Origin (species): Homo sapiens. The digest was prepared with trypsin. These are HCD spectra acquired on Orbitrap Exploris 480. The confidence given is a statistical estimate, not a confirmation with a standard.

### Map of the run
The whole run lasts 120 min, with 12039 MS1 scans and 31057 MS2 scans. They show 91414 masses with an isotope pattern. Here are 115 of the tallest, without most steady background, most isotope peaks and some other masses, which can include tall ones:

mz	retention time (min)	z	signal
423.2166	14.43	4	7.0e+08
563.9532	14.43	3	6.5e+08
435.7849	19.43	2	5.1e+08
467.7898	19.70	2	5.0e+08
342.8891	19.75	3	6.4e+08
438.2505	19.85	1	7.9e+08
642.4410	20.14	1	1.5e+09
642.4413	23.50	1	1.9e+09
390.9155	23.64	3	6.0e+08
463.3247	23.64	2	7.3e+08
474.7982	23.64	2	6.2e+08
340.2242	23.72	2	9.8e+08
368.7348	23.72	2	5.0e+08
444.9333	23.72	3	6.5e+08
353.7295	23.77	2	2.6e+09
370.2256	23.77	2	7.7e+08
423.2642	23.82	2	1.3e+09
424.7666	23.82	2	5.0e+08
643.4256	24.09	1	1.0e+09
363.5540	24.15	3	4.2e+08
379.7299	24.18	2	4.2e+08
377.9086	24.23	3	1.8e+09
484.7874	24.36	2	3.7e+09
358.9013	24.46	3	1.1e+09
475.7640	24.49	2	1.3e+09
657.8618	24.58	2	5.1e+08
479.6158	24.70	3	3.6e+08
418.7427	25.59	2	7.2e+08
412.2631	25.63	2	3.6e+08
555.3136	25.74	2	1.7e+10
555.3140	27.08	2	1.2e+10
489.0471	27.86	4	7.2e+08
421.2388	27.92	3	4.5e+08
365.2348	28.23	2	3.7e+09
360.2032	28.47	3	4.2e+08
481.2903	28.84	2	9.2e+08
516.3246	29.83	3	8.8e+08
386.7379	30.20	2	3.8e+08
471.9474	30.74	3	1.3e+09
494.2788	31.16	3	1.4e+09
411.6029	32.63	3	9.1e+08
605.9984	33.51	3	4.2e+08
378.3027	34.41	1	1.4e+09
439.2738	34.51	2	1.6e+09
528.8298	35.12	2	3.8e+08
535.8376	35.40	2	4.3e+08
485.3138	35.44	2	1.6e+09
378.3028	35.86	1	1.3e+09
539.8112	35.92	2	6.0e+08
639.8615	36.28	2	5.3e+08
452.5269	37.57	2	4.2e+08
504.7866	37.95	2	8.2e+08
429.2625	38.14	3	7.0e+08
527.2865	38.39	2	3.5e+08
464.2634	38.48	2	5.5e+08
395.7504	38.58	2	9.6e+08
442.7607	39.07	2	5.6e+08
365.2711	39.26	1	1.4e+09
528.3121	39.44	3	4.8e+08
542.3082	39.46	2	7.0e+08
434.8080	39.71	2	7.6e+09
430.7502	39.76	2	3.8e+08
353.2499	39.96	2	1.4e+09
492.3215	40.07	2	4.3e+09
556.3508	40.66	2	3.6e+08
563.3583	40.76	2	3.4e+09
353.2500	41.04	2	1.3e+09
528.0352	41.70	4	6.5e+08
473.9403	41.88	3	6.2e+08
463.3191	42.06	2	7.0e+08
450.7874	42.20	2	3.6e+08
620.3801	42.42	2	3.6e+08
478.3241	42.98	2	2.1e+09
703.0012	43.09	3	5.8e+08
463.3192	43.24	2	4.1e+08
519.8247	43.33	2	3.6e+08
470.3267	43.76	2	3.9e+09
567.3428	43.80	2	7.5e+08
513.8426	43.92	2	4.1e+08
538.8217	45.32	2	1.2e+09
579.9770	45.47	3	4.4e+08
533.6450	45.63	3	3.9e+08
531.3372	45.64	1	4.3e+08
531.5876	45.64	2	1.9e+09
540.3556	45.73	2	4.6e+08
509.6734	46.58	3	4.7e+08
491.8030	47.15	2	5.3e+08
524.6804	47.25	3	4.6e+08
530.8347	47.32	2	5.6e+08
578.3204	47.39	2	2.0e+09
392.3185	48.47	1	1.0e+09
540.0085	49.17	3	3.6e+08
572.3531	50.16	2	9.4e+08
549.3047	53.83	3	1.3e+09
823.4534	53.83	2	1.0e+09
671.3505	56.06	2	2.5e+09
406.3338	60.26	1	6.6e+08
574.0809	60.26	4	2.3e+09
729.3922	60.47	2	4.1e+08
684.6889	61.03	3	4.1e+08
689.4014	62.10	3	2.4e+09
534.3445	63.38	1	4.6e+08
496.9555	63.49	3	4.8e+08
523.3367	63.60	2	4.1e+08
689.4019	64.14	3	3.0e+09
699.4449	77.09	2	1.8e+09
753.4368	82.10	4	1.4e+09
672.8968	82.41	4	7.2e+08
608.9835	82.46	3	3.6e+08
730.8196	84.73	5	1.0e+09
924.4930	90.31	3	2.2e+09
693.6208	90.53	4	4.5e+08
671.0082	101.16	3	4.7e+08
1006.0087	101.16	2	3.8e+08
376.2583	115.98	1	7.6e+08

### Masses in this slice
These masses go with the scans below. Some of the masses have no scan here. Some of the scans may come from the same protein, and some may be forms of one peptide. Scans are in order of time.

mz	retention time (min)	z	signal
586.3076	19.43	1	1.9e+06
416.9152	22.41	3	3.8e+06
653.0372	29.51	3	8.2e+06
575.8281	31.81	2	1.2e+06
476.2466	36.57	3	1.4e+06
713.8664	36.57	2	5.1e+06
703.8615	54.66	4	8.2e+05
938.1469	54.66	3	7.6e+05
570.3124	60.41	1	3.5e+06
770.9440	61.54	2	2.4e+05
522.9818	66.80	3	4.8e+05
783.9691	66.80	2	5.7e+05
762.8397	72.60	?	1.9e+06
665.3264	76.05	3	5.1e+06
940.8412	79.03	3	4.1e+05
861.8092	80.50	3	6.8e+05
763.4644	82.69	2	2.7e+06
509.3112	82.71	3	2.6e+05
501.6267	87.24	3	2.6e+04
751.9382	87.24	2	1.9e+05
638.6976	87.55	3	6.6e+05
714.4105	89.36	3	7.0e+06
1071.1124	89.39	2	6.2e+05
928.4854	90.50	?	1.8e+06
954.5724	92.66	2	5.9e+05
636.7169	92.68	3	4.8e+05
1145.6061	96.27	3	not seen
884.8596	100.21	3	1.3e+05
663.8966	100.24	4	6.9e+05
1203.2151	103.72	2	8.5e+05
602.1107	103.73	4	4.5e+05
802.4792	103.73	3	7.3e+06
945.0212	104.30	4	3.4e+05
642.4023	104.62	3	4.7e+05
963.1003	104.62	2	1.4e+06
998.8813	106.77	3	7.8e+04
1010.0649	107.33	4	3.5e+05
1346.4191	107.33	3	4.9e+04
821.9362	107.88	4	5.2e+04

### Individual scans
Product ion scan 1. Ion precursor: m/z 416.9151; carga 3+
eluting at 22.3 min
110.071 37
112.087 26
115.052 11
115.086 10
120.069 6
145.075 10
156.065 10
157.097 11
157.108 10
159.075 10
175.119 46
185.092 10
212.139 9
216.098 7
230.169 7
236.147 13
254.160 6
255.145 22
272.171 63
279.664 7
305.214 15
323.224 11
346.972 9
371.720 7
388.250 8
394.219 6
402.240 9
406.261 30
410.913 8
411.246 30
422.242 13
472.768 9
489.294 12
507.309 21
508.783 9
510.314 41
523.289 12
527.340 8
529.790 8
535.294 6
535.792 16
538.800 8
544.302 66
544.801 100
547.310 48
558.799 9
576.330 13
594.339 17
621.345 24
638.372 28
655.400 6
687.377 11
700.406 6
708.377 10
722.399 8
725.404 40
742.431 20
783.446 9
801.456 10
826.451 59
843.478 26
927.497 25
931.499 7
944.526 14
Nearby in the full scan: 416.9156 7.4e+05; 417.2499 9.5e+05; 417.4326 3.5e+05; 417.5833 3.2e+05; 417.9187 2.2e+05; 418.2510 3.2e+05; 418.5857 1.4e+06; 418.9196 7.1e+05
Peak identities: y1 at 175.119 | y2 at 272.171 | y4 at 527.340 | y5 at 655.400 | y6 at 742.431 | y6^2+ at 371.720 | y7 at 843.478 | y7^2+ at 422.242 | b1 at 406.261 | b2 at 507.309 | b3 at 594.339 | b4 at 722.399 | y1-H2O at 157.108 | y2-H2O at 254.160 | y2-NH3 at 255.145 | y4-NH3 at 510.314 | y5-NH3 at 638.372 | y6-NH3 at 725.404 | y7-NH3 at 826.451 | b3-H2O at 576.330 | precursor-H2O^3+ at 410.913 | internal SQ at 216.098 | imm R-NH3 at 112.087 | whole tag at 305.214
Likeliest peptide: [TMTpro]-TTSQVRPR
Posterior probability: 0.99
Also possible: none
Protein: Platelet factor 4 variant (PF4V1, P10720) (or a close relative)

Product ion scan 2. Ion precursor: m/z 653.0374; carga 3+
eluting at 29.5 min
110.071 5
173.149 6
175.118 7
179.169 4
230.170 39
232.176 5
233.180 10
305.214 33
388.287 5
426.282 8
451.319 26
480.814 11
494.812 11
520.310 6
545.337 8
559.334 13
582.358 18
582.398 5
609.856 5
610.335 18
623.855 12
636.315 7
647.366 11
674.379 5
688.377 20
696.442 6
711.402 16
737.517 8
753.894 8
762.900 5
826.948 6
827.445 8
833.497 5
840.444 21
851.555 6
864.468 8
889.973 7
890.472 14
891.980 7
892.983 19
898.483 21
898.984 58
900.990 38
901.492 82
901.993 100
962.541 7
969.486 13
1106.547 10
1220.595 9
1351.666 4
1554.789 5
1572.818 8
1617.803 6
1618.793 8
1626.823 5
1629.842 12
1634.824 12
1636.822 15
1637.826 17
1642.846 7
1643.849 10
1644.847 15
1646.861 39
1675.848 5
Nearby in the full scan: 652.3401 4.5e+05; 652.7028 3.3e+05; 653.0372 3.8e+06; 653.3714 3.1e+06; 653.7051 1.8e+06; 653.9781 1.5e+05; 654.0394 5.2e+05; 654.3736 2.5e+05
Peak identities: y1 at 451.319 | y2 at 582.358 | y3 at 711.402 | y4 at 840.444 | y5 at 969.486 | y6 at 1106.547 | y7 at 1220.595 | b1 at 737.517 | b2 at 851.555 | b2^2+ at 426.282 | b3^2+ at 494.812 | b4^2+ at 559.334 | b5^2+ at 623.855 | b6^2+ at 688.377 | b7^2+ at 753.894 | precursor-NH3^3+ at 647.366 | imm H at 110.071 | whole tag at 305.214
Likeliest peptide: [TMTpro]-K[TMTpro]NHEEEMK[TMTpro]
Posterior probability: 0.99
Also possible: none
Protein: Keratin, type I cytoskeletal 10 (KRT10, P13645) (or a close relative), a common contaminant

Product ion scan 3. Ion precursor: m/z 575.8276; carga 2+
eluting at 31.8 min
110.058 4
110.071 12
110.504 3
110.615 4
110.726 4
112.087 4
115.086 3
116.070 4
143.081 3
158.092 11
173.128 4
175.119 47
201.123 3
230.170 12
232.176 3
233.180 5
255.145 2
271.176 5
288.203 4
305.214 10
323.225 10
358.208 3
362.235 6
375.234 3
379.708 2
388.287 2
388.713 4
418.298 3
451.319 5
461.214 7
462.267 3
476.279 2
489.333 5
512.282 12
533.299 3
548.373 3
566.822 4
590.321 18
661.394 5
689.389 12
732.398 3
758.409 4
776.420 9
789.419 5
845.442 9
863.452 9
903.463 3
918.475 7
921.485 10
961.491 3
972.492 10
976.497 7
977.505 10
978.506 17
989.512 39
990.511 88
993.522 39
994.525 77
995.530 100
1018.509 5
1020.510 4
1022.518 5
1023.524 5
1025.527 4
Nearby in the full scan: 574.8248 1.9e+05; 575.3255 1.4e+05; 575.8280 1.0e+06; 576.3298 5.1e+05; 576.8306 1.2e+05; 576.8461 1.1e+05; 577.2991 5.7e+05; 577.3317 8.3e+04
Peak identities: y1 at 175.119 | y2 at 288.203 | y3 at 375.234 | y4 at 462.267 | y8 at 732.398 | y9 at 789.419 | b1 at 362.235 | b3 at 476.279 | b4 at 533.299 | b5 at 590.321 | b6 at 689.389 | b7 at 776.420 | b8 at 863.452 | y1-NH3 at 158.092 | y2-NH3 at 271.176 | y3-NH3 at 358.208 | b7-H2O at 758.409 | b8-H2O at 845.442 | a6 at 661.394 | precursor-H2O^2+ at 566.822 | imm R-NH3 at 112.087 | whole tag at 305.214
Likeliest peptide: [TMTpro]-GGGGGVSSLR
Posterior probability: 0.99
Also possible: none
Protein: Keratin, type I cytoskeletal 10 (KRT10, P13645) (or a close relative), a common contaminant

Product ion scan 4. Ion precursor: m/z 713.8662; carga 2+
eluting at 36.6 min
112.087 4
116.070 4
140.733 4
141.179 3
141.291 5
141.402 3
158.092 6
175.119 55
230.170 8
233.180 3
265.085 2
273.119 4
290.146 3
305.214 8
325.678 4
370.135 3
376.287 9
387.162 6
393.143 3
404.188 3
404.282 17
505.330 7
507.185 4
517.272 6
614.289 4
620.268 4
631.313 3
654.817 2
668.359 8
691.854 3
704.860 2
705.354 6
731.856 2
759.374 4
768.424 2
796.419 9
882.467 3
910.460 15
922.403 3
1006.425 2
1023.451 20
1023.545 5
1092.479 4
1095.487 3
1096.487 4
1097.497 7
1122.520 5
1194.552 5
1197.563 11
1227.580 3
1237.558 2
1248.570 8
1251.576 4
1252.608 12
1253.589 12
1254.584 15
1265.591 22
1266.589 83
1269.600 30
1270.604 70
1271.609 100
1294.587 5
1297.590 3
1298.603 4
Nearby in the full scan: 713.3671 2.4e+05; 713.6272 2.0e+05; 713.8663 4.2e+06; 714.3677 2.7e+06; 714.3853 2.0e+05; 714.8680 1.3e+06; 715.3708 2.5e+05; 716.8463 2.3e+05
Peak identities: y1 at 175.119 | y2 at 290.146 | y3 at 404.188 | y4 at 517.272 | y5 at 631.313 | y6 at 759.374 | y7 at 922.403 | y8 at 1023.451 | b1 at 404.282 | b2 at 505.330 | b3 at 668.359 | b4 at 796.419 | b5 at 910.460 | b6 at 1023.545 | b8 at 1252.608 | y1-NH3 at 158.092 | y2-NH3 at 273.119 | y3-NH3 at 387.162 | y5-NH3 at 614.289 | y8-NH3 at 1006.425 | a1 at 376.287 | a4 at 768.424 | a5 at 882.467 | precursor-H2O^2+ at 704.860 | precursor-NH3^2+ at 705.354 | internal TM[Dioxidation]Q at 393.143 | internal TM[Dioxidation]QN at 507.185 | imm R-NH3 at 112.087 | whole tag at 305.214
Likeliest peptide: [TMTpro]-VTM[Dioxidation]QNLNDR
Posterior probability: 0.90
Also possible: none
Protein: Keratin, type I cytoskeletal 10 (KRT10, P13645) (or a close relative), a common contaminant

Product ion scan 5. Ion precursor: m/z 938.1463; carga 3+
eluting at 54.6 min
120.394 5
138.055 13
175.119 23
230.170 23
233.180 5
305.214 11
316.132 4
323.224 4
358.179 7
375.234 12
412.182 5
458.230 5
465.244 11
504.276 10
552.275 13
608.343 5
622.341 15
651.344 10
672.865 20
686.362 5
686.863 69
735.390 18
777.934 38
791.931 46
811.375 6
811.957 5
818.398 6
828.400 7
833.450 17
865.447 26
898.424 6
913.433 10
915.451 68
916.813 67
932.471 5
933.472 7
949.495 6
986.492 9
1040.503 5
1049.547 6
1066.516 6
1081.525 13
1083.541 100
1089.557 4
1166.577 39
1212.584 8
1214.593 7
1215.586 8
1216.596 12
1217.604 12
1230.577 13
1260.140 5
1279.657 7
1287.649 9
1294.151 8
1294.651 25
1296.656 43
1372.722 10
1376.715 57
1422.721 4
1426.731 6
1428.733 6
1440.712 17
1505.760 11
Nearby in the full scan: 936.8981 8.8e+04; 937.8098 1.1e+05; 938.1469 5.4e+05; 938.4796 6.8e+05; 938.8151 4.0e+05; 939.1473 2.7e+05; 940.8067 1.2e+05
Peak identities: y1 at 175.119 | y3 at 375.234 | y4 at 504.276 | y7 at 818.398 | y8 at 915.451 | y8^2+ at 458.230 | y9 at 986.492 | y10 at 1083.541 | y11 at 1230.577 | y13 at 1440.712 | b1 at 465.244 | b2 at 552.275 | b3 at 651.344 | b4 at 811.375 | b5^2+ at 622.341 | b6 at 1372.722 | b6^2+ at 686.863 | b7^2+ at 735.390 | b8^2+ at 791.931 | b9^2+ at 865.447 | b11^2+ at 949.495 | y8-NH3 at 898.424 | y10-NH3 at 1066.516 | y11-CH4SO at 1166.577 | y12-CH4SO at 1279.657 | y13-CH4SO at 1376.715 | y14-CH4SO at 1505.760 | precursor-CH4SO^3+ at 916.813 | precursor-NH3^3+ at 932.471 | internal M[Oxidation]PA at 316.132 | internal PIM[Oxidation] at 358.179 | internal PGQE at 412.182 | whole tag at 305.214
Likeliest peptide: [TMTpro]-C[Carbamidomethyl]SVC[Carbamidomethyl]K[TMTpro]EPIM[Oxidation]PAPGQEETVR
Posterior probability: 0.99
Also possible: none
Protein: Lipoma-preferred partner (LPP, Q93052)

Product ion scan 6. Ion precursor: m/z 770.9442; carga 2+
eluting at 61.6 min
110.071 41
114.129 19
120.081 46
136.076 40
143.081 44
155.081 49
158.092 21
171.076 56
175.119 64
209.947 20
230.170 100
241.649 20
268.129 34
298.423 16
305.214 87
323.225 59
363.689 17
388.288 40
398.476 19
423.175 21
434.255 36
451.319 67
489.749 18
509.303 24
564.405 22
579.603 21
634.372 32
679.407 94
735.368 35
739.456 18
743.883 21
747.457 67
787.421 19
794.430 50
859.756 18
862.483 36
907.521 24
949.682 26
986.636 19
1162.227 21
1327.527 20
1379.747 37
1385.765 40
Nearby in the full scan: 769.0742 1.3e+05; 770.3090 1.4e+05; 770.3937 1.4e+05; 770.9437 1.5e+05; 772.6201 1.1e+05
Peak identities: y1 at 451.319 | y4 at 679.407 | y5 at 794.430 | y6 at 907.521 | b1 at 434.255 | b3 at 634.372 | b4 at 747.457 | b5 at 862.483 | whole tag at 305.214
Likeliest peptide: [TMTpro]-ESLLDGGNK[TMTpro]
Posterior probability: 0.98
Also possible: none
Protein: Agrin (AGRN, O00468)

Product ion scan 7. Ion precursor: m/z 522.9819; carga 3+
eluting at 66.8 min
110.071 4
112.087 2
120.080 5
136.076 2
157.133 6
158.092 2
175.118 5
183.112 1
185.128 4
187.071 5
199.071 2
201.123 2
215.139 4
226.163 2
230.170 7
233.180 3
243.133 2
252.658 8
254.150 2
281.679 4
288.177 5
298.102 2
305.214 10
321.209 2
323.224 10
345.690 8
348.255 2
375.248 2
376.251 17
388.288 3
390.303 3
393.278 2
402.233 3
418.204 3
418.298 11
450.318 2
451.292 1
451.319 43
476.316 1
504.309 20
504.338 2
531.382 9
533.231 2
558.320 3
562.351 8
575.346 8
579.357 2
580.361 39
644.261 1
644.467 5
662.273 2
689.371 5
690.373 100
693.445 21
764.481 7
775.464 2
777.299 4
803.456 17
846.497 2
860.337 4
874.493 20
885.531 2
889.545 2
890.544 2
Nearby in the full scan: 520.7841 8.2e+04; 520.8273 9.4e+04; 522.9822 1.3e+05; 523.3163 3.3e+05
Peak identities: y1 at 451.319 | y1^2+ at 226.163 | y2 at 580.361 | y3 at 693.445 | y4 at 764.481 | b1 at 376.251 | b2 at 504.309 | b3 at 575.346 | b4 at 690.373 | b5 at 803.456 | b6 at 874.493 | y2-H2O at 562.351 | y2-H2O^2+ at 281.679 | b3-NH3 at 558.320 | a1 at 348.255 | a2 at 476.316 | a5 at 775.464 | a6 at 846.497 | internal LA-CO at 157.133 | internal LA at 185.128 | internal AD at 187.071 | internal LE-CO at 215.139 | internal LE at 243.133 | whole tag at 305.214
Likeliest peptide: [TMTpro]-AQADLALEK[TMTpro]
Posterior probability: 0.99
Also possible: none
Protein: Nuclear mitotic apparatus protein 1 (NUMA1, Q14980)

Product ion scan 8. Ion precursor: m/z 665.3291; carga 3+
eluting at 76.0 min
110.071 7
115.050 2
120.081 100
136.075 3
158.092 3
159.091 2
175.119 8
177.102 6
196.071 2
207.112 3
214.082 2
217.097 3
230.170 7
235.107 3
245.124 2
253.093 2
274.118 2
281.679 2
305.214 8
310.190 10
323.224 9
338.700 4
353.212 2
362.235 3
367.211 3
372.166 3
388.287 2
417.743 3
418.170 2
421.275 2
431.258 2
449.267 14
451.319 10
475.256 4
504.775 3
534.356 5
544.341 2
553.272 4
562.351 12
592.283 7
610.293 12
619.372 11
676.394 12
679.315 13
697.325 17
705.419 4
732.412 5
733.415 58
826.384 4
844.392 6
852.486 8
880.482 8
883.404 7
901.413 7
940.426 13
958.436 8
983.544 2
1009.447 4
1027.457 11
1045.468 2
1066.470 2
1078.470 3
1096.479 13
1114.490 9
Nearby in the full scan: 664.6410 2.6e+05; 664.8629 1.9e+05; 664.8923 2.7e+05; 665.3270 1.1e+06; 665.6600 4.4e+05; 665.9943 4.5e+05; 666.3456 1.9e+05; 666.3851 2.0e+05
Peak identities: y1 at 175.119 | y5 at 553.272 | y6 at 610.293 | y7 at 697.325 | y8 at 844.392 | y9 at 901.413 | y10 at 958.436 | y11 at 1045.468 | y12 at 1114.490 | b1 at 362.235 | b2 at 449.267 | b3 at 562.351 | b4 at 619.372 | b5 at 676.394 | b6 at 733.415 | b7 at 880.482 | y1-NH3 at 158.092 | y2-NH3 at 245.124 | y6-H2O at 592.283 | y7-H2O at 679.315 | y8-H2O at 826.384 | y9-H2O at 883.404 | y10-H2O at 940.426 | y11-H2O at 1027.457 | y12-H2O at 1096.479 | b2-H2O at 431.258 | b3-H2O at 544.341 | a2 at 421.275 | a3 at 534.356 | a6 at 705.419 | a7 at 852.486 | internal GG at 115.050 | internal S[Dehydrated]SG-H2O at 196.071 | internal FS-CO at 207.112 | internal S[Dehydrated]SG at 214.082 | internal FS[Dehydrated] at 217.097 | internal FS at 235.107 | internal GFS[Dehydrated] at 274.118 | imm F at 120.081 | whole tag at 305.214
Likeliest peptide: [TMTpro]-GSLGGGFS[Dehydrated]SGGFSGGSFSR
Posterior probability: 0.65
Also possible: [TMTpro]-GSLGGGFSS[Dehydrated]GGFSGGSFSR [0.20]
The peaks do not settle the modification site.
Protein: Keratin, type I cytoskeletal 10 (KRT10, P13645) (or a close relative), a common contaminant

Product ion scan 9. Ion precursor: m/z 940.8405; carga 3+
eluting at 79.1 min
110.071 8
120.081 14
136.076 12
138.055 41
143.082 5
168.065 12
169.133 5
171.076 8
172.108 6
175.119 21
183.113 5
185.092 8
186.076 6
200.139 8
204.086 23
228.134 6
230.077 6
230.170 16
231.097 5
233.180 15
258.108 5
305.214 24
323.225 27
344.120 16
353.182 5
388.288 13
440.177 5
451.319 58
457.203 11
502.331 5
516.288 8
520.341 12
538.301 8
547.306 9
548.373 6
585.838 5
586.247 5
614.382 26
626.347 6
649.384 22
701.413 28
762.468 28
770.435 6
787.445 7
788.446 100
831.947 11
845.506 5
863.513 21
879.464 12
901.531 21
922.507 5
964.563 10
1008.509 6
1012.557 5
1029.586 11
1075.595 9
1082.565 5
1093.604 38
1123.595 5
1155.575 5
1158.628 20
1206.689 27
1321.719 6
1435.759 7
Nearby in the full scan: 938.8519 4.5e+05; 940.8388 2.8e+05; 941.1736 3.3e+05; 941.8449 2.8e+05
Peak identities: y1 at 451.319 | y2 at 614.382 | y3 at 701.413 | y4 at 788.446 | y5 at 901.531 | y6 at 1029.586 | y7 at 1158.628 | b2 at 520.341 | b3 at 649.384 | b4 at 762.468 | b5 at 863.513 | b6 at 964.563 | b7 at 1093.604 | b7^2+ at 547.306 | b8 at 1206.689 | b9 at 1321.719 | b10 at 1435.759 | b12^2+ at 831.947 | y4-H2O at 770.435 | y6-NH3 at 1012.557 | b2-H2O at 502.331 | b5-H2O at 845.506 | b7-H2O at 1075.595 | b7-H2O^2+ at 538.301 | internal NI-CO at 200.139 | internal NI at 228.134 | internal DN at 230.077 | internal TE at 231.097 | internal EQ at 258.108 | internal DNN at 344.120 | internal IDNN at 457.203 | imm Y at 136.076 | whole tag at 305.214
Likeliest peptide: SK[TMTpro]ELTTEIDNNIEQISSYK[TMTpro]
Posterior probability: 0.99
Also possible: none
Protein: Keratin, type I cytoskeletal 10 (KRT10, P13645) (or a close relative), a common contaminant

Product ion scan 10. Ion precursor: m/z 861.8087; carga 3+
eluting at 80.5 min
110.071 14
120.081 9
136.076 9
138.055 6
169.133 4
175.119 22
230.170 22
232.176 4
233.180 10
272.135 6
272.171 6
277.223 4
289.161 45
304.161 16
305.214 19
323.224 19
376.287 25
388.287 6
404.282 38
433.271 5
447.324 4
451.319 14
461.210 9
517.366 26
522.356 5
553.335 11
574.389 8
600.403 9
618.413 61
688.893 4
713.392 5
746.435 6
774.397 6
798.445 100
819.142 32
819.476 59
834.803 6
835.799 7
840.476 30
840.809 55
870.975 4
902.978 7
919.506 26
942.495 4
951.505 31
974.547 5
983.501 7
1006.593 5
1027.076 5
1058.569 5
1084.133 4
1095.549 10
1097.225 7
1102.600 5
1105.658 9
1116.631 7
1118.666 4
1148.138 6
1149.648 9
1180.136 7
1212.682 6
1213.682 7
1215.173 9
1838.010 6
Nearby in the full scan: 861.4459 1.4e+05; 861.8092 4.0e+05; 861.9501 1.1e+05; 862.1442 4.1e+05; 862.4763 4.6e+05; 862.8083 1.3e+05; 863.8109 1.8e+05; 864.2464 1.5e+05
Peak identities: y1 at 175.119 | y2 at 289.161 | y4 at 461.210 | y6 at 1006.593 | y7 at 1105.658 | y7^2+ at 553.335 | y15^2+ at 983.501 | b1 at 404.282 | b2 at 517.366 | b3 at 618.413 | b16^2+ at 1148.138 | y2-NH3 at 272.135 | y15-CH4SO^2+ at 951.505 | b3-H2O at 600.403 | a1 at 376.287 | precursor-CH4SO^3+ at 840.476 | whole tag at 305.214 | precursor-CH4SO^3+ 13C at 840.809
Likeliest peptide: [TMTpro]-VLTPPM[Oxidation]GTVM[Oxidation]DVLK[TMTpro]GDNR
Posterior probability: 0.90
Also possible: none
Protein: Transforming growth factor-beta-induced protein ig-h3 (TGFBI, Q15582)

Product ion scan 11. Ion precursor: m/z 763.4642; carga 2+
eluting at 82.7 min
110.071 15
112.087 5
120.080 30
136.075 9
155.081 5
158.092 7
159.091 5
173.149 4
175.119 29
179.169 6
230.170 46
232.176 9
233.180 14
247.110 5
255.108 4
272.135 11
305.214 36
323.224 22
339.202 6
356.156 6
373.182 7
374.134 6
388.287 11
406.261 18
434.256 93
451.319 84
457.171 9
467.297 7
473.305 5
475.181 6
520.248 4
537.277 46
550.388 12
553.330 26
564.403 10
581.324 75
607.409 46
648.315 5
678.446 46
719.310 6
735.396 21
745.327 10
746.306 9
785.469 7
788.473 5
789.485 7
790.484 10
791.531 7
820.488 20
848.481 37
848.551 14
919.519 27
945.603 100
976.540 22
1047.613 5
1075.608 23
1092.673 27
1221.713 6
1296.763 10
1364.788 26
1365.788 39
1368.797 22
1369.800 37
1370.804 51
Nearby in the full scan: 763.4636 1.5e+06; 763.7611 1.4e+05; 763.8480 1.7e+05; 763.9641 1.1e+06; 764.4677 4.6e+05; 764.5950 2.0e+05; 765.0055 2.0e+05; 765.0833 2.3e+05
Peak identities: y1 at 451.319 | y2 at 550.388 | y3 at 607.409 | y4 at 678.446 | y5 at 791.531 | y6 at 848.551 | y7 at 945.603 | y7^2+ at 473.305 | y8 at 1092.673 | b1 at 434.256 | b2 at 581.324 | b4 at 735.396 | b5 at 848.481 | b6 at 919.519 | b7 at 976.540 | b8 at 1075.608 | a1 at 406.261 | a2 at 553.330 | a5 at 820.488 | a8 at 1047.613 | internal PG at 155.081 | internal PGLA at 339.202 | imm F at 120.080 | whole tag at 305.214
Likeliest peptide: [TMTpro]-EFPGLAGVK[TMTpro]
Posterior probability: 0.99
Also possible: none
Protein: Thioredoxin domain-containing protein 5 (TXNDC5, Q8NBS9)

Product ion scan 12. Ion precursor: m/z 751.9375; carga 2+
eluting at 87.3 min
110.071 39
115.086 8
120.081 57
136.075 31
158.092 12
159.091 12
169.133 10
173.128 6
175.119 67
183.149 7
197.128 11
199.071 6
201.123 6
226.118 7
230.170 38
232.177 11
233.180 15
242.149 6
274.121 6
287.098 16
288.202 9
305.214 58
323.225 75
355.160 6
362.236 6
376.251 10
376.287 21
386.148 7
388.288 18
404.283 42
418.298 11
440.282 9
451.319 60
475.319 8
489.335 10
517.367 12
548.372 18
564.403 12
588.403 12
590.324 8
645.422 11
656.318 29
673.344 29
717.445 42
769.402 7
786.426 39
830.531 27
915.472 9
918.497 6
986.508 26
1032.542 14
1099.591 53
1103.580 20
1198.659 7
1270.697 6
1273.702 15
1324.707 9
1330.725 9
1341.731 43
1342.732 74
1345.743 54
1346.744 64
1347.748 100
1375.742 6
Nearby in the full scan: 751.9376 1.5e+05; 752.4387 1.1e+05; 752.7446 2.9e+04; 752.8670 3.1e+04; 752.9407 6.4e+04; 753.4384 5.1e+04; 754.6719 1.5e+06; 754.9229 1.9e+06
Peak identities: y1 at 175.119 | y2 at 288.202 | y5 at 673.344 | y6 at 786.426 | y7 at 915.472 | y8 at 986.508 | y9 at 1099.591 | b1 at 404.283 | b2 at 517.367 | b3 at 588.403 | b4 at 717.445 | b5 at 830.531 | y1-NH3 at 158.092 | y5-NH3 at 656.318 | y6-NH3 at 769.402 | a1 at 376.287 | internal PQC[Carbamidomethyl] at 386.148 | whole tag at 305.214
Likeliest peptide: [TMTpro]-VLAELPQC[Carbamidomethyl]LR
Posterior probability: 0.99
Also possible: none
Protein: Ras-related protein Rab-34 (RAB34, Q9BZG1)

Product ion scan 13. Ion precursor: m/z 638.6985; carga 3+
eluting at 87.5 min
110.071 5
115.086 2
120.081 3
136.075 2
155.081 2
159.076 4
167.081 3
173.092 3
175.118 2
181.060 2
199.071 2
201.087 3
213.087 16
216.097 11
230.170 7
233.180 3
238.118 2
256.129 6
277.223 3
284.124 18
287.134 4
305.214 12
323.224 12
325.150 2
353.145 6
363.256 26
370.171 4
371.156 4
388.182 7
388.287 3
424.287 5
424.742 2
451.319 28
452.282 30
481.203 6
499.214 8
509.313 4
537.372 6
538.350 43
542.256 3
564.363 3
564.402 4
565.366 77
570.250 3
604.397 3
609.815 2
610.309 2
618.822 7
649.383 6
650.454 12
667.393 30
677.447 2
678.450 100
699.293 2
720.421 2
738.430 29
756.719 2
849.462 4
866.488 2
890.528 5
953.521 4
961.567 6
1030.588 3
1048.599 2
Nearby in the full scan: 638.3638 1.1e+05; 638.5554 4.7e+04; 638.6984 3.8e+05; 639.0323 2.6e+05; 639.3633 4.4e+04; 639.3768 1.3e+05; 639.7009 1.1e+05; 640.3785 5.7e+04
Peak identities: y1 at 451.319 | y2 at 538.350 | y3 at 667.393 | y4 at 738.430 | y5 at 866.488 | y6 at 953.521 | y9^2+ at 618.822 | b1 at 452.282 | b2 at 565.366 | b3 at 678.450 | b5 at 890.528 | b6 at 961.567 | b7 at 1048.599 | y3-H2O at 649.383 | y4-H2O at 720.421 | y5-NH3 at 849.462 | y5-H2O^2+ at 424.742 | y9-H2O^2+ at 609.815 | y9-NH3^2+ at 610.309 | b7-H2O at 1030.588 | a1 at 424.287 | a2 at 537.372 | a3 at 650.454 | internal AS at 159.076 | internal AE-CO at 173.092 | internal AE at 201.087 | internal PN[Deamidated] at 213.087 | internal SQ at 216.097 | internal PN[Deamidated]A at 284.124 | internal ASQ at 287.134 | internal PN[Deamidated]AS at 371.156 | internal PN[Deamidated]ASQ at 499.214 | internal PN[Deamidated]ASQA at 570.250 | imm F at 120.081 | whole tag at 305.214
Likeliest peptide: [TMTpro]-FLIPN[Deamidated]ASQAESK[TMTpro]
Posterior probability: 0.95
Also possible: none
Protein: 14-3-3 protein zeta/delta (YWHAZ, P63104)

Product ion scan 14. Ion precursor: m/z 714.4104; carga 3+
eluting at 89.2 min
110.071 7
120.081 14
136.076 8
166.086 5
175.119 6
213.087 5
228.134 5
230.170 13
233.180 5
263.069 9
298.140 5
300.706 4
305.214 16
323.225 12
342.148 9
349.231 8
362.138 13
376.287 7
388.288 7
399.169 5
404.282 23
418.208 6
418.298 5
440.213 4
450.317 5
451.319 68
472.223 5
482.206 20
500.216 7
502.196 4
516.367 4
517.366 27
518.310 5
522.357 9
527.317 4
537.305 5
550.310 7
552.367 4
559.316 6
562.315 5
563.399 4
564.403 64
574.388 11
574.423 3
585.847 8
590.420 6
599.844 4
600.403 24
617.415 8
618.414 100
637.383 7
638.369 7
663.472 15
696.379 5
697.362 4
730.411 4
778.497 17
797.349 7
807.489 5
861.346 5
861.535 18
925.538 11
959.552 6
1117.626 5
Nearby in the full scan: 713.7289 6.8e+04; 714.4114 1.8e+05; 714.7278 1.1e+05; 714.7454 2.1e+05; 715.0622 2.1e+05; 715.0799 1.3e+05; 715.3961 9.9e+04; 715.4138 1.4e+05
Compared with scan 10, the neutral mass is about 442.19 Da lighter. Shared peaks include scan 10's b1, b2 and b3. Shifted by that mass: scan 10's y6 to 564.403 (y2 here), y7 to 663.472 (y3 here).
Peak identities: y1 at 451.319 | y2 at 564.403 | y3 at 663.472 | y4 at 778.497 | y5 at 925.538 | b1 at 404.282 | b2 at 517.366 | b3 at 618.414 | b6 at 959.552 | b8 at 1117.626 | y5-CH4SO at 861.535 | b3-H2O at 600.403 | a1 at 376.287 | a3 at 590.420 | internal M[Oxidation]D at 263.069 | internal PPM[Oxidation] at 342.148 | internal VM[Oxidation]D at 362.138 | internal PPM[Oxidation]G at 399.169 | internal PPM[Oxidation]GT at 500.216 | whole tag at 305.214
Likeliest peptide: [TMTpro]-VLTPPM[Oxidation]GTVM[Oxidation]DVLK[TMTpro]
Posterior probability: 0.99
Also possible: none
Protein: Transforming growth factor-beta-induced protein ig-h3 (TGFBI, Q15582)

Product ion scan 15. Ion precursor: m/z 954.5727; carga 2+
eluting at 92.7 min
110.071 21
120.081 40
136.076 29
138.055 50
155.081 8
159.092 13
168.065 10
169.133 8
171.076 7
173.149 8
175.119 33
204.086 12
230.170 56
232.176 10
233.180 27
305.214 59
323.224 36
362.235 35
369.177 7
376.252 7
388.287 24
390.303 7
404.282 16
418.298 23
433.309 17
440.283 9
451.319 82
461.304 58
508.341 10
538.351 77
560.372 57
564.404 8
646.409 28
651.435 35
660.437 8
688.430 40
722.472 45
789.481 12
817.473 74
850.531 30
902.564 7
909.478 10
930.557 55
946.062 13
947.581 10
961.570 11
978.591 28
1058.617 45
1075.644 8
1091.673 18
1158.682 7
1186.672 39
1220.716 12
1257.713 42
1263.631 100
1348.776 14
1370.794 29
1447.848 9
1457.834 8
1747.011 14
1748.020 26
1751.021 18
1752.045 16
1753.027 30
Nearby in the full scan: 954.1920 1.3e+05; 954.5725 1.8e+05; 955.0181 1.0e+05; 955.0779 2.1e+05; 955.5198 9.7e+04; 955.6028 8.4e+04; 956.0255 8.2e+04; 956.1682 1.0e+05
Peak identities: y1 at 451.319 | y2 at 538.351 | y3 at 651.435 | y4 at 722.472 | y5 at 850.531 | y6 at 978.591 | y7 at 1091.673 | y8 at 1220.716 | y9 at 1348.776 | y10 at 1447.848 | b1 at 362.235 | b2 at 461.304 | b3 at 560.372 | b4 at 688.430 | b5 at 817.473 | b6 at 930.557 | b7 at 1058.617 | b8 at 1186.672 | b9 at 1257.713 | b10 at 1370.794 | b11 at 1457.834 | y6-NH3 at 961.570 | a2 at 433.309 | a4 at 660.437 | a5 at 789.481 | a6 at 902.564 | a8 at 1158.682 | precursor-NH3^2+ at 946.062 | whole tag at 305.214
Likeliest peptide: [TMTpro]-GVVQELQQAISK[TMTpro]
Posterior probability: 0.99
Also possible: none
Protein: Elongation factor 1-delta (EEF1D, P29692)

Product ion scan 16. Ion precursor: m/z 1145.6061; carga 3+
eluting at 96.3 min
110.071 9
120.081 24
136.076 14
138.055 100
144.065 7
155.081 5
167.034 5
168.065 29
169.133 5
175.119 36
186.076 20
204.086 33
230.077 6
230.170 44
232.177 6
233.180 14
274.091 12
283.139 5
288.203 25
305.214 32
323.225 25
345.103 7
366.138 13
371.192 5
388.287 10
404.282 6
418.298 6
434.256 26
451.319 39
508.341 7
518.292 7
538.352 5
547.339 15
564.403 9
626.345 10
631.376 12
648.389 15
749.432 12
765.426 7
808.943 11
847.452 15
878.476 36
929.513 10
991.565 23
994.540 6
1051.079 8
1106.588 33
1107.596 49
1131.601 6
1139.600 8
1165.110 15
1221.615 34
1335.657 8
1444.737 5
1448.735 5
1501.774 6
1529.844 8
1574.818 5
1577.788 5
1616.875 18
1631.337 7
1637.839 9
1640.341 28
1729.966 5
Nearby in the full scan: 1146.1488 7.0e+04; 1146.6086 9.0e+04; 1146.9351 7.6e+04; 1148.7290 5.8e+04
Peak identities: y1 at 175.119 | y2 at 288.203 | y4 at 518.292 | y5 at 631.376 | y7 at 847.452 | y10 at 1529.844 | y10^2+ at 765.426 | y11 at 1616.875 | y11^2+ at 808.943 | y12 at 1729.966 | y13^2+ at 929.513 | y16^2+ at 1107.596 | y17^2+ at 1165.110 | y22^2+ at 1444.737 | b1 at 434.256 | b2 at 547.339 | b3 at 648.389 | b4 at 749.432 | b5 at 878.476 | b6 at 991.565 | b7 at 1106.588 | b8 at 1221.615 | b9 at 1335.657 | b10 at 1448.735 | b11 at 1577.788 | precursor-H2O^3+ at 1139.600 | internal N[Deamidated]N at 230.077 | internal DN[Deamidated]N at 345.103 | internal IEQ at 371.192 | imm Y at 136.076 | whole tag at 305.214
Likeliest peptide: [TMTpro]-ELTTEIDN[Deamidated]NIEQISSYK[TMTpro]SEITELR
Posterior probability: 0.98
Also possible: none
Protein: Keratin, type I cytoskeletal 10 (KRT10, P13645) (or a close relative), a common contaminant

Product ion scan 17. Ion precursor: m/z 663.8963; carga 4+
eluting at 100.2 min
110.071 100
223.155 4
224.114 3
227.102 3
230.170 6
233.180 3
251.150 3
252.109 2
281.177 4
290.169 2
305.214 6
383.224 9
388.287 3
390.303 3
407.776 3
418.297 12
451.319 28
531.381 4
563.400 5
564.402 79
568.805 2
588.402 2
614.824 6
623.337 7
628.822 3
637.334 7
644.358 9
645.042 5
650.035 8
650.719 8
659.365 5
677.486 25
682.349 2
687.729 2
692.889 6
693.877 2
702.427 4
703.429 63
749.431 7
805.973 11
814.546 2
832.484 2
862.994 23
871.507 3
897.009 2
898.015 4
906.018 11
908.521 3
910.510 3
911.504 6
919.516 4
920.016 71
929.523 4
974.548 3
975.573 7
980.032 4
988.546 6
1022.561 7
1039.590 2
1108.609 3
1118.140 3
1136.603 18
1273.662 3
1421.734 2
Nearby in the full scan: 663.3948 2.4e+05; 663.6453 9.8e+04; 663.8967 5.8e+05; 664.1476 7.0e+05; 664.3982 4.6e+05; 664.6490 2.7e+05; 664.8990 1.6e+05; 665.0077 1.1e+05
Peak identities: y1 at 451.319 | y2 at 564.402 | y3 at 677.486 | y4 at 814.546 | y4^2+ at 407.776 | y14^2+ at 975.573 | y14^3+ at 650.719 | y17^2+ at 1118.140 | b1 at 418.297 | b2 at 531.381 | b3 at 588.402 | b4 at 703.429 | b6 at 929.523 | b10^2+ at 692.889 | b11^2+ at 749.431 | b12^2+ at 805.973 | b13^2+ at 862.994 | b14^2+ at 920.016 | b15^2+ at 988.546 | b15^3+ at 659.365 | b15-NH3^2+ at 980.032 | a1 at 390.303 | internal HI-CO at 223.155 | internal NH-CO at 224.114 | internal PE at 227.102 | internal HI at 251.150 | internal NH at 252.109 | internal PEALRD at 682.349 | imm H at 110.071 | whole tag at 305.214
Likeliest peptide: [TMTpro]-ILGDPEALRDLLNNHILK[TMTpro]
Posterior probability: 0.99
Also possible: none
Protein: Transforming growth factor-beta-induced protein ig-h3 (TGFBI, Q15582)

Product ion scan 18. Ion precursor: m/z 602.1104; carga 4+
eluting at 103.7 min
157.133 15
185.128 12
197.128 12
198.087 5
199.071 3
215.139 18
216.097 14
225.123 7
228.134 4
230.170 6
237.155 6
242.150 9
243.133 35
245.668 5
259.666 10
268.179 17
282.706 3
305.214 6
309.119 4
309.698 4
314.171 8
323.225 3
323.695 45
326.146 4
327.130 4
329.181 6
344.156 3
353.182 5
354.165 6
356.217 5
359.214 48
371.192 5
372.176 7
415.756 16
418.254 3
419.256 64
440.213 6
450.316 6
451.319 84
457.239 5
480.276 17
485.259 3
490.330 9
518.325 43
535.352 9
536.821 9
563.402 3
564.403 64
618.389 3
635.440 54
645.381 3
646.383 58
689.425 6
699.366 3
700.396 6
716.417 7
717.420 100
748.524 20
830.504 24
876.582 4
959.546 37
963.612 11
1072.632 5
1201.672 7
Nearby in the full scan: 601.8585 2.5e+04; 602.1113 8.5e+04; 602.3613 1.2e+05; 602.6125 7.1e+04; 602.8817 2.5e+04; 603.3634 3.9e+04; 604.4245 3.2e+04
Peak identities: y1 at 451.319 | y2 at 564.403 | y2^2+ at 282.706 | y3 at 635.440 | y4 at 748.524 | y5 at 876.582 | y6 at 963.612 | b1 at 419.256 | b2 at 518.325 | b3 at 646.383 | b4 at 717.420 | b5 at 830.504 | b6 at 959.546 | b7 at 1072.632 | b8 at 1201.672 | b4-NH3 at 700.396 | a2 at 490.330 | a3 at 618.389 | a4 at 689.425 | internal AL-CO at 157.133 | internal AL at 185.128 | internal QS-H2O at 198.087 | internal LE-CO at 215.139 | internal QS at 216.097 | internal LE-H2O at 225.123 | internal VQ at 228.134 | internal LQ at 242.150 | internal LE at 243.133 | internal ALE at 314.171 | internal QSQ-H2O at 326.146 | internal LQS at 329.181 | internal QSQ at 344.156 | internal ELQ-H2O at 353.182 | internal EIE-H2O at 354.165 | internal LEI at 356.217 | internal ELQ at 371.192 | internal EIE at 372.176 | internal LQSQ at 457.239 | internal LEIE at 485.259 | whole tag at 305.214
Likeliest peptide: [TMTpro]-NVQALEIELQSQLALK[TMTpro]
Posterior probability: 0.99
Also possible: none
Protein: Keratin, type I cytoskeletal 10 (KRT10, P13645) (or a close relative), a common contaminant

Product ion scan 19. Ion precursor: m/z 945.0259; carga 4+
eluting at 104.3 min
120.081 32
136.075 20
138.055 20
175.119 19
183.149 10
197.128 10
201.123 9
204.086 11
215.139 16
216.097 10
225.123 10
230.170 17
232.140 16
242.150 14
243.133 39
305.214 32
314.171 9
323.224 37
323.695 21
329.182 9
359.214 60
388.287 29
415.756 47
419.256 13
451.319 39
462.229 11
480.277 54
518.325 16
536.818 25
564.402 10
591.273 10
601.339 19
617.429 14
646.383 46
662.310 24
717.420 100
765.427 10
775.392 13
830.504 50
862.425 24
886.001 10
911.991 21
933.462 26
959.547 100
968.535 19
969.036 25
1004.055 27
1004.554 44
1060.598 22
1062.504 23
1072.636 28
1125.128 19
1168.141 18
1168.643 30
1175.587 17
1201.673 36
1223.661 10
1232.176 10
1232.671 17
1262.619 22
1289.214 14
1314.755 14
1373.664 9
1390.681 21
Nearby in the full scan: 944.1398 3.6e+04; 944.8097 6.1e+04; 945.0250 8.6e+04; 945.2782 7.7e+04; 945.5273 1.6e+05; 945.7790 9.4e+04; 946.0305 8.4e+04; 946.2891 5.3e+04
Compared with scan 18, the neutral mass is about 1371.66 Da heavier. Recurring here: scan 18's b1, b2, b3, b4, b5, b6, b7 and b8. Shifted by that mass, divided by the ion's charge: scan 18's y2^2+ to 968.535 (y15^2+ here).
Peak identities: y1 at 175.119 | y2 at 232.140 | y4 at 462.229 | y5 at 591.273 | y6 at 662.310 | y7 at 775.392 | y8 at 862.425 | y9 at 933.462 | y10 at 1062.504 | y11 at 1175.587 | y12 at 1262.619 | y13 at 1390.681 | y14^2+ at 911.991 | y15^2+ at 968.535 | y16^2+ at 1004.055 | y17^2+ at 1060.598 | y19^2+ at 1168.141 | y20^2+ at 1232.176 | b1 at 419.256 | b2 at 518.325 | b3 at 646.383 | b4 at 717.420 | b5 at 830.504 | b6 at 959.547 | b7 at 1072.636 | b8 at 1201.673 | b9 at 1314.755 | y13-NH3 at 1373.664 | y20-NH3^2+ at 1223.661 | internal SL at 201.123 | internal LE-CO at 215.139 | internal QS at 216.097 | internal LE-H2O at 225.123 | internal LQ at 242.150 | internal LE at 243.133 | internal ALE at 314.171 | internal LQS at 329.182 | internal ALK[TMTpro] at 617.429 | whole tag at 305.214 | y15^2+ 13C at 969.036 | y16^2+ 13C at 1004.554 | y19^2+ 13C at 1168.643 | y20^2+ 13C at 1232.671
Likeliest peptide: [TMTpro]-NVQALEIELQSQLALK[TMTpro]QSLEASLAETEGR
Posterior probability: 0.99
Also possible: none
Protein: Keratin, type I cytoskeletal 10 (KRT10, P13645) (or a close relative), a common contaminant

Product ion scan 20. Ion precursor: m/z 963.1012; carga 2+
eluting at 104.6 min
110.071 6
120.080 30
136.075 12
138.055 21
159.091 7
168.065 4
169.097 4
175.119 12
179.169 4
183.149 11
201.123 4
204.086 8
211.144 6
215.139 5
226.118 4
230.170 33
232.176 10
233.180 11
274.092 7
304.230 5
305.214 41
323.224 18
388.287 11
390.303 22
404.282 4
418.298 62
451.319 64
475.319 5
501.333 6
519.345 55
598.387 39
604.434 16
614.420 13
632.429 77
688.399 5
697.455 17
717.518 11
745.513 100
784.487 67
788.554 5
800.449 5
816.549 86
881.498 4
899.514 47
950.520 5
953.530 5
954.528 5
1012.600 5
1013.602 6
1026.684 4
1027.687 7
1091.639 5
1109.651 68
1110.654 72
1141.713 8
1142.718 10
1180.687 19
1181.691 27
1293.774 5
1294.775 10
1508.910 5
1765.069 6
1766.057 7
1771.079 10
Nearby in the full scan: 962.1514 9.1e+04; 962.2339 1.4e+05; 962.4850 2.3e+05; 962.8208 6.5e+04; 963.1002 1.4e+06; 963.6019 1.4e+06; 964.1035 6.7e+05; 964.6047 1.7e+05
Peak identities: y1 at 451.319 | y2 at 598.387 | y3 at 697.455 | y4 at 784.487 | y5 at 899.514 | y6 at 1012.600 | y7 at 1109.651 | y8 at 1180.687 | y9 at 1293.774 | b1 at 418.298 | b2 at 519.345 | b3 at 632.429 | b4 at 745.513 | b5 at 816.549 | b7 at 1026.684 | b8 at 1141.713 | y5-H2O at 881.498 | y7-H2O at 1091.639 | b2-H2O at 501.333 | b3-H2O at 614.420 | a1 at 390.303 | a3 at 604.434 | a4 at 717.518 | a5 at 788.554 | internal AP at 169.097 | internal PL-CO at 183.149 | internal PL at 211.144 | internal TL at 215.139 | imm F at 120.080 | whole tag at 305.214 | y6 13C at 1013.602 | y7 13C at 1110.654 | b8 13C at 1142.718 | y8 13C at 1181.691
Likeliest peptide: [TMTpro]-LTLLAPLN[Deamidated]SVFK[TMTpro]
Posterior probability: 0.99
Also possible: none
Protein: Transforming growth factor-beta-induced protein ig-h3 (TGFBI, Q15582)

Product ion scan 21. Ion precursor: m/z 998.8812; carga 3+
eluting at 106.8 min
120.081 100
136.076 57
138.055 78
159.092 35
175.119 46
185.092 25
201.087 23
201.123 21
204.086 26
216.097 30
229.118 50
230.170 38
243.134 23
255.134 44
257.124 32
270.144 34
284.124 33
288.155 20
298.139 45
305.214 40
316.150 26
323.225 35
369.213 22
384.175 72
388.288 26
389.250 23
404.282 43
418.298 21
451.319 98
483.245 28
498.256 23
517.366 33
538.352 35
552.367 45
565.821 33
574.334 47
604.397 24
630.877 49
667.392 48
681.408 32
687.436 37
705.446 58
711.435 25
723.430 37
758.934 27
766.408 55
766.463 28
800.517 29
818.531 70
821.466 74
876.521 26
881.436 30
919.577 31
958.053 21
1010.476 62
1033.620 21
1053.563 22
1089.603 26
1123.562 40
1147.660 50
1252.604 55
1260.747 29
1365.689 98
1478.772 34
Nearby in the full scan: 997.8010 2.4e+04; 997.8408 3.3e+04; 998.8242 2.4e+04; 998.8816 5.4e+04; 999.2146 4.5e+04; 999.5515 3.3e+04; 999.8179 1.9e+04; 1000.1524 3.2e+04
Peak identities: y1 at 175.119 | y3 at 389.250 | y6 at 766.408 | y7 at 881.436 | y8 at 1010.476 | y9 at 1123.562 | y10 at 1252.604 | y11 at 1365.689 | y12 at 1478.772 | b1 at 404.282 | b2 at 517.366 | b3 at 604.397 | b4 at 705.446 | b5 at 818.531 | b6 at 919.577 | b7 at 1033.620 | b8 at 1147.660 | b9 at 1260.747 | b4-H2O at 687.436 | b5-H2O at 800.517 | imm F at 120.081 | whole tag at 305.214
Likeliest peptide: [TMTpro]-VISTITNNIQQIIEIEDTFETLR
Posterior probability: 0.99
Also possible: none
Protein: Transforming growth factor-beta-induced protein ig-h3 (TGFBI, Q15582)

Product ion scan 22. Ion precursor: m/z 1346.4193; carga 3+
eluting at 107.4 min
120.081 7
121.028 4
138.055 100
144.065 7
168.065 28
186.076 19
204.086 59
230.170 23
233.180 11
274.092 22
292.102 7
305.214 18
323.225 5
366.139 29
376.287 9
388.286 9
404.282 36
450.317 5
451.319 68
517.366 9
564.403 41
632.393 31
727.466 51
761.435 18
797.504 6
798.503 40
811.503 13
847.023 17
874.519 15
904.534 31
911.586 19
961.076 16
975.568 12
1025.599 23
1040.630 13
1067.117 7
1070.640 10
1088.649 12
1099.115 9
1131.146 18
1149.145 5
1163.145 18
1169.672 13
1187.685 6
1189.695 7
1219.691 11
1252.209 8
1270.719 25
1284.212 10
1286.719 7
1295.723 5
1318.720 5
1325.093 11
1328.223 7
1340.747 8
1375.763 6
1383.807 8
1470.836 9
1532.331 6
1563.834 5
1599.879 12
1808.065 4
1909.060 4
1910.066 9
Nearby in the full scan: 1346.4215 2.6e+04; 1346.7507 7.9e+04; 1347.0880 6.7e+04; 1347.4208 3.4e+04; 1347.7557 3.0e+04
Peak identities: y1 at 451.319 | y2 at 564.403 | y3 at 727.466 | y4 at 798.503 | y5 at 911.586 | y6 at 1040.630 | y7 at 1169.672 | y8 at 1270.719 | y9 at 1383.807 | y10 at 1470.836 | y11 at 1599.879 | b1 at 404.282 | b2 at 517.366 | b3 at 632.393 | b4 at 761.435 | b5 at 874.519 | b6 at 975.568 | b7 at 1088.649 | b8 at 1189.695 | b9^2+ at 811.503 | b10^2+ at 847.023 | b11 at 1808.065 | b11^2+ at 904.534 | b12^2+ at 961.076 | b13^2+ at 1025.599 | b14^2+ at 1099.115 | b15^2+ at 1163.145 | b16^2+ at 1219.691 | b17^2+ at 1284.212 | b22^2+ at 1563.834 | b7-H2O at 1070.640 | b18-H2O^2+ at 1318.720 | b19-NH3^2+ at 1375.763 | a1 at 376.287 | precursor-CH4SO^3+ at 1325.093 | precursor-NH3^3+ at 1340.747 | whole tag at 305.214
Likeliest peptide: [TMTpro]-VLDELTLTK[TMTpro]ADLEM[Oxidation]QIESLTEELAYLK[TMTpro]
Posterior probability: 0.99
Also possible: none
Protein: Keratin, type I cytoskeletal 10 (KRT10, P13645) (or a close relative), a common contaminant

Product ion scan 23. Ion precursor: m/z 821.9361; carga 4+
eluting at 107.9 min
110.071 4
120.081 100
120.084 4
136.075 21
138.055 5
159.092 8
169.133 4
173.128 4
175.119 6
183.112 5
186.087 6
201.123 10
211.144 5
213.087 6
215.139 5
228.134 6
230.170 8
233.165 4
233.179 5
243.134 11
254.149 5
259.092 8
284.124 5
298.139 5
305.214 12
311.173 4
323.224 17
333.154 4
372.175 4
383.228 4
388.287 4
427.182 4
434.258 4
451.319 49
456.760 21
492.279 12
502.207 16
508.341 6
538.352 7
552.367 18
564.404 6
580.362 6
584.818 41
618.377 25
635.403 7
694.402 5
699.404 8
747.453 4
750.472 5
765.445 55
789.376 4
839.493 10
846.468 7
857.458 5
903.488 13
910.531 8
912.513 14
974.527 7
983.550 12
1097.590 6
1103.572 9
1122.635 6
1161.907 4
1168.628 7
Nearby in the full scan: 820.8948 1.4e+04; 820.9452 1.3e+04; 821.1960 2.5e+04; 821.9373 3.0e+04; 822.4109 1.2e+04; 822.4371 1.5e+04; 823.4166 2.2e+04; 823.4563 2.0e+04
Peak identities: y1 at 451.319 | y2 at 552.367 | y3 at 699.404 | y4 at 846.468 | y5 at 903.488 | y6 at 974.527 | y7 at 1103.572 | b1 at 434.258 | b3 at 618.377 | b4 at 765.445 | b5 at 912.513 | b6 at 983.550 | b7 at 1097.590 | b8 at 1168.628 | y3-CH4SO at 635.403 | y5-CH4SO at 839.493 | y6-CH4SO at 910.531 | internal SI-CO at 173.128 | internal SI-H2O at 183.112 | internal AN at 186.087 | internal SI at 201.123 | internal TI at 215.139 | internal LE at 243.134 | internal EE at 259.092 | internal FAN at 333.154 | internal LEE at 372.175 | imm F at 120.081 | whole tag at 305.214
Likeliest peptide: [TMTpro]-ELAFFANALEEVSIETIEAGFM[Oxidation]TK[TMTpro]
Posterior probability: 0.99
Also possible: none
Protein: Isocitrate dehydrogenase [NADP] cytoplasmic (IDH1, O75874)

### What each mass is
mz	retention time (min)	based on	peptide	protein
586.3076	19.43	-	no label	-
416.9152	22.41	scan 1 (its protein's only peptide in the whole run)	[TMTpro]-TTSQVRPR	PF4V1 (or a close relative) (rests on one peptide)
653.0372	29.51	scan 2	[TMTpro]-K[TMTpro]NHEEEMK[TMTpro]	KRT10 (or a close relative), a contaminant
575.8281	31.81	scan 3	[TMTpro]-GGGGGVSSLR	KRT10 (or a close relative), a contaminant
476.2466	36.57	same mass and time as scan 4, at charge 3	[TMTpro]-VTM[Dioxidation]QNLNDR	KRT10 (or a close relative), a contaminant
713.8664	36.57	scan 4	[TMTpro]-VTM[Dioxidation]QNLNDR	KRT10 (or a close relative), a contaminant
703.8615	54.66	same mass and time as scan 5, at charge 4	[TMTpro]-C[Carbamidomethyl]SVC[Carbamidomethyl]K[TMTpro]EPIM[Oxidation]PAPGQEETVR	LPP
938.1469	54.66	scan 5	[TMTpro]-C[Carbamidomethyl]SVC[Carbamidomethyl]K[TMTpro]EPIM[Oxidation]PAPGQEETVR	LPP
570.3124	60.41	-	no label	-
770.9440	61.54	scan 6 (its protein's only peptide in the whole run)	[TMTpro]-ESLLDGGNK[TMTpro]	AGRN (rests on one peptide)
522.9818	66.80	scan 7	[TMTpro]-AQADLALEK[TMTpro]	NUMA1
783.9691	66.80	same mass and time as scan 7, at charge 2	[TMTpro]-AQADLALEK[TMTpro]	NUMA1
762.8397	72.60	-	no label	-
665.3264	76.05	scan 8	[TMTpro]-GSLGGGFS[Dehydrated]SGGFSGGSFSR (site uncertain)	KRT10 (or a close relative), a contaminant
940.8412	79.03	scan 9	SK[TMTpro]ELTTEIDNNIEQISSYK[TMTpro]	KRT10 (or a close relative), a contaminant
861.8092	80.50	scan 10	[TMTpro]-VLTPPM[Oxidation]GTVM[Oxidation]DVLK[TMTpro]GDNR	TGFBI
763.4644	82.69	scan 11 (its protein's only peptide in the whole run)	[TMTpro]-EFPGLAGVK[TMTpro]	TXNDC5 (rests on one peptide)
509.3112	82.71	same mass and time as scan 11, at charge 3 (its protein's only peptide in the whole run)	[TMTpro]-EFPGLAGVK[TMTpro]	TXNDC5 (rests on one peptide)
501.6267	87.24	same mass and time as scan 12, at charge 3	[TMTpro]-VLAELPQC[Carbamidomethyl]LR	RAB34
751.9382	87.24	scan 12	[TMTpro]-VLAELPQC[Carbamidomethyl]LR	RAB34
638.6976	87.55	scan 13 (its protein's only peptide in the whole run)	[TMTpro]-FLIPN[Deamidated]ASQAESK[TMTpro]	YWHAZ (rests on one peptide)
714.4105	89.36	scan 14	[TMTpro]-VLTPPM[Oxidation]GTVM[Oxidation]DVLK[TMTpro]	TGFBI
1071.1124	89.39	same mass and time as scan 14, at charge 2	[TMTpro]-VLTPPM[Oxidation]GTVM[Oxidation]DVLK[TMTpro]	TGFBI
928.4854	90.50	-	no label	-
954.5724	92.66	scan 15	[TMTpro]-GVVQELQQAISK[TMTpro]	EEF1D
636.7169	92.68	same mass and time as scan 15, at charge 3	[TMTpro]-GVVQELQQAISK[TMTpro]	EEF1D
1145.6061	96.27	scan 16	[TMTpro]-ELTTEIDN[Deamidated]NIEQISSYK[TMTpro]SEITELR	KRT10 (or a close relative), a contaminant
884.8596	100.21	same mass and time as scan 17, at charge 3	[TMTpro]-ILGDPEALRDLLNNHILK[TMTpro]	TGFBI
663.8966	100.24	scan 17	[TMTpro]-ILGDPEALRDLLNNHILK[TMTpro]	TGFBI
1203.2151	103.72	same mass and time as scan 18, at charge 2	[TMTpro]-NVQALEIELQSQLALK[TMTpro]	KRT10 (or a close relative), a contaminant
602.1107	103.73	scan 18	[TMTpro]-NVQALEIELQSQLALK[TMTpro]	KRT10 (or a close relative), a contaminant
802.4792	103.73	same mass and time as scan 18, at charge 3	[TMTpro]-NVQALEIELQSQLALK[TMTpro]	KRT10 (or a close relative), a contaminant
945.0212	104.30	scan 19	[TMTpro]-NVQALEIELQSQLALK[TMTpro]QSLEASLAETEGR	KRT10 (or a close relative), a contaminant
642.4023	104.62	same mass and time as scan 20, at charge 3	[TMTpro]-LTLLAPLN[Deamidated]SVFK[TMTpro]	TGFBI
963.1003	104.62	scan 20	[TMTpro]-LTLLAPLN[Deamidated]SVFK[TMTpro]	TGFBI
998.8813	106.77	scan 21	[TMTpro]-VISTITNNIQQIIEIEDTFETLR	TGFBI
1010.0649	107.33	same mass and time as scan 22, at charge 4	[TMTpro]-VLDELTLTK[TMTpro]ADLEM[Oxidation]QIESLTEELAYLK[TMTpro]	KRT10 (or a close relative), a contaminant
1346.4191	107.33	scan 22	[TMTpro]-VLDELTLTK[TMTpro]ADLEM[Oxidation]QIESLTEELAYLK[TMTpro]	KRT10 (or a close relative), a contaminant
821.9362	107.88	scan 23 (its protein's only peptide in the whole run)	[TMTpro]-ELAFFANALEEVSIETIEAGFM[Oxidation]TK[TMTpro]	IDH1 (rests on one peptide)

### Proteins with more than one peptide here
- Scans 2, 3, 4, 8, 9, 16, 18, 19 and 22: 9 peptides of Keratin, type I cytoskeletal 10 (KRT10, P13645), a common contaminant. These scans cover residues 26-35, 41-59, 148-156, 258-292, 344-369 and 371-399 of its 584 residues. 2 of the peptides could also come from a close relative.
- Scans 10, 14, 17, 20 and 21: 5 peptides of Transforming growth factor-beta-induced protein ig-h3 (TGFBI, Q15582). These scans cover residues 235-257, 296-313, 410-421 and 497-514 of its 683 residues.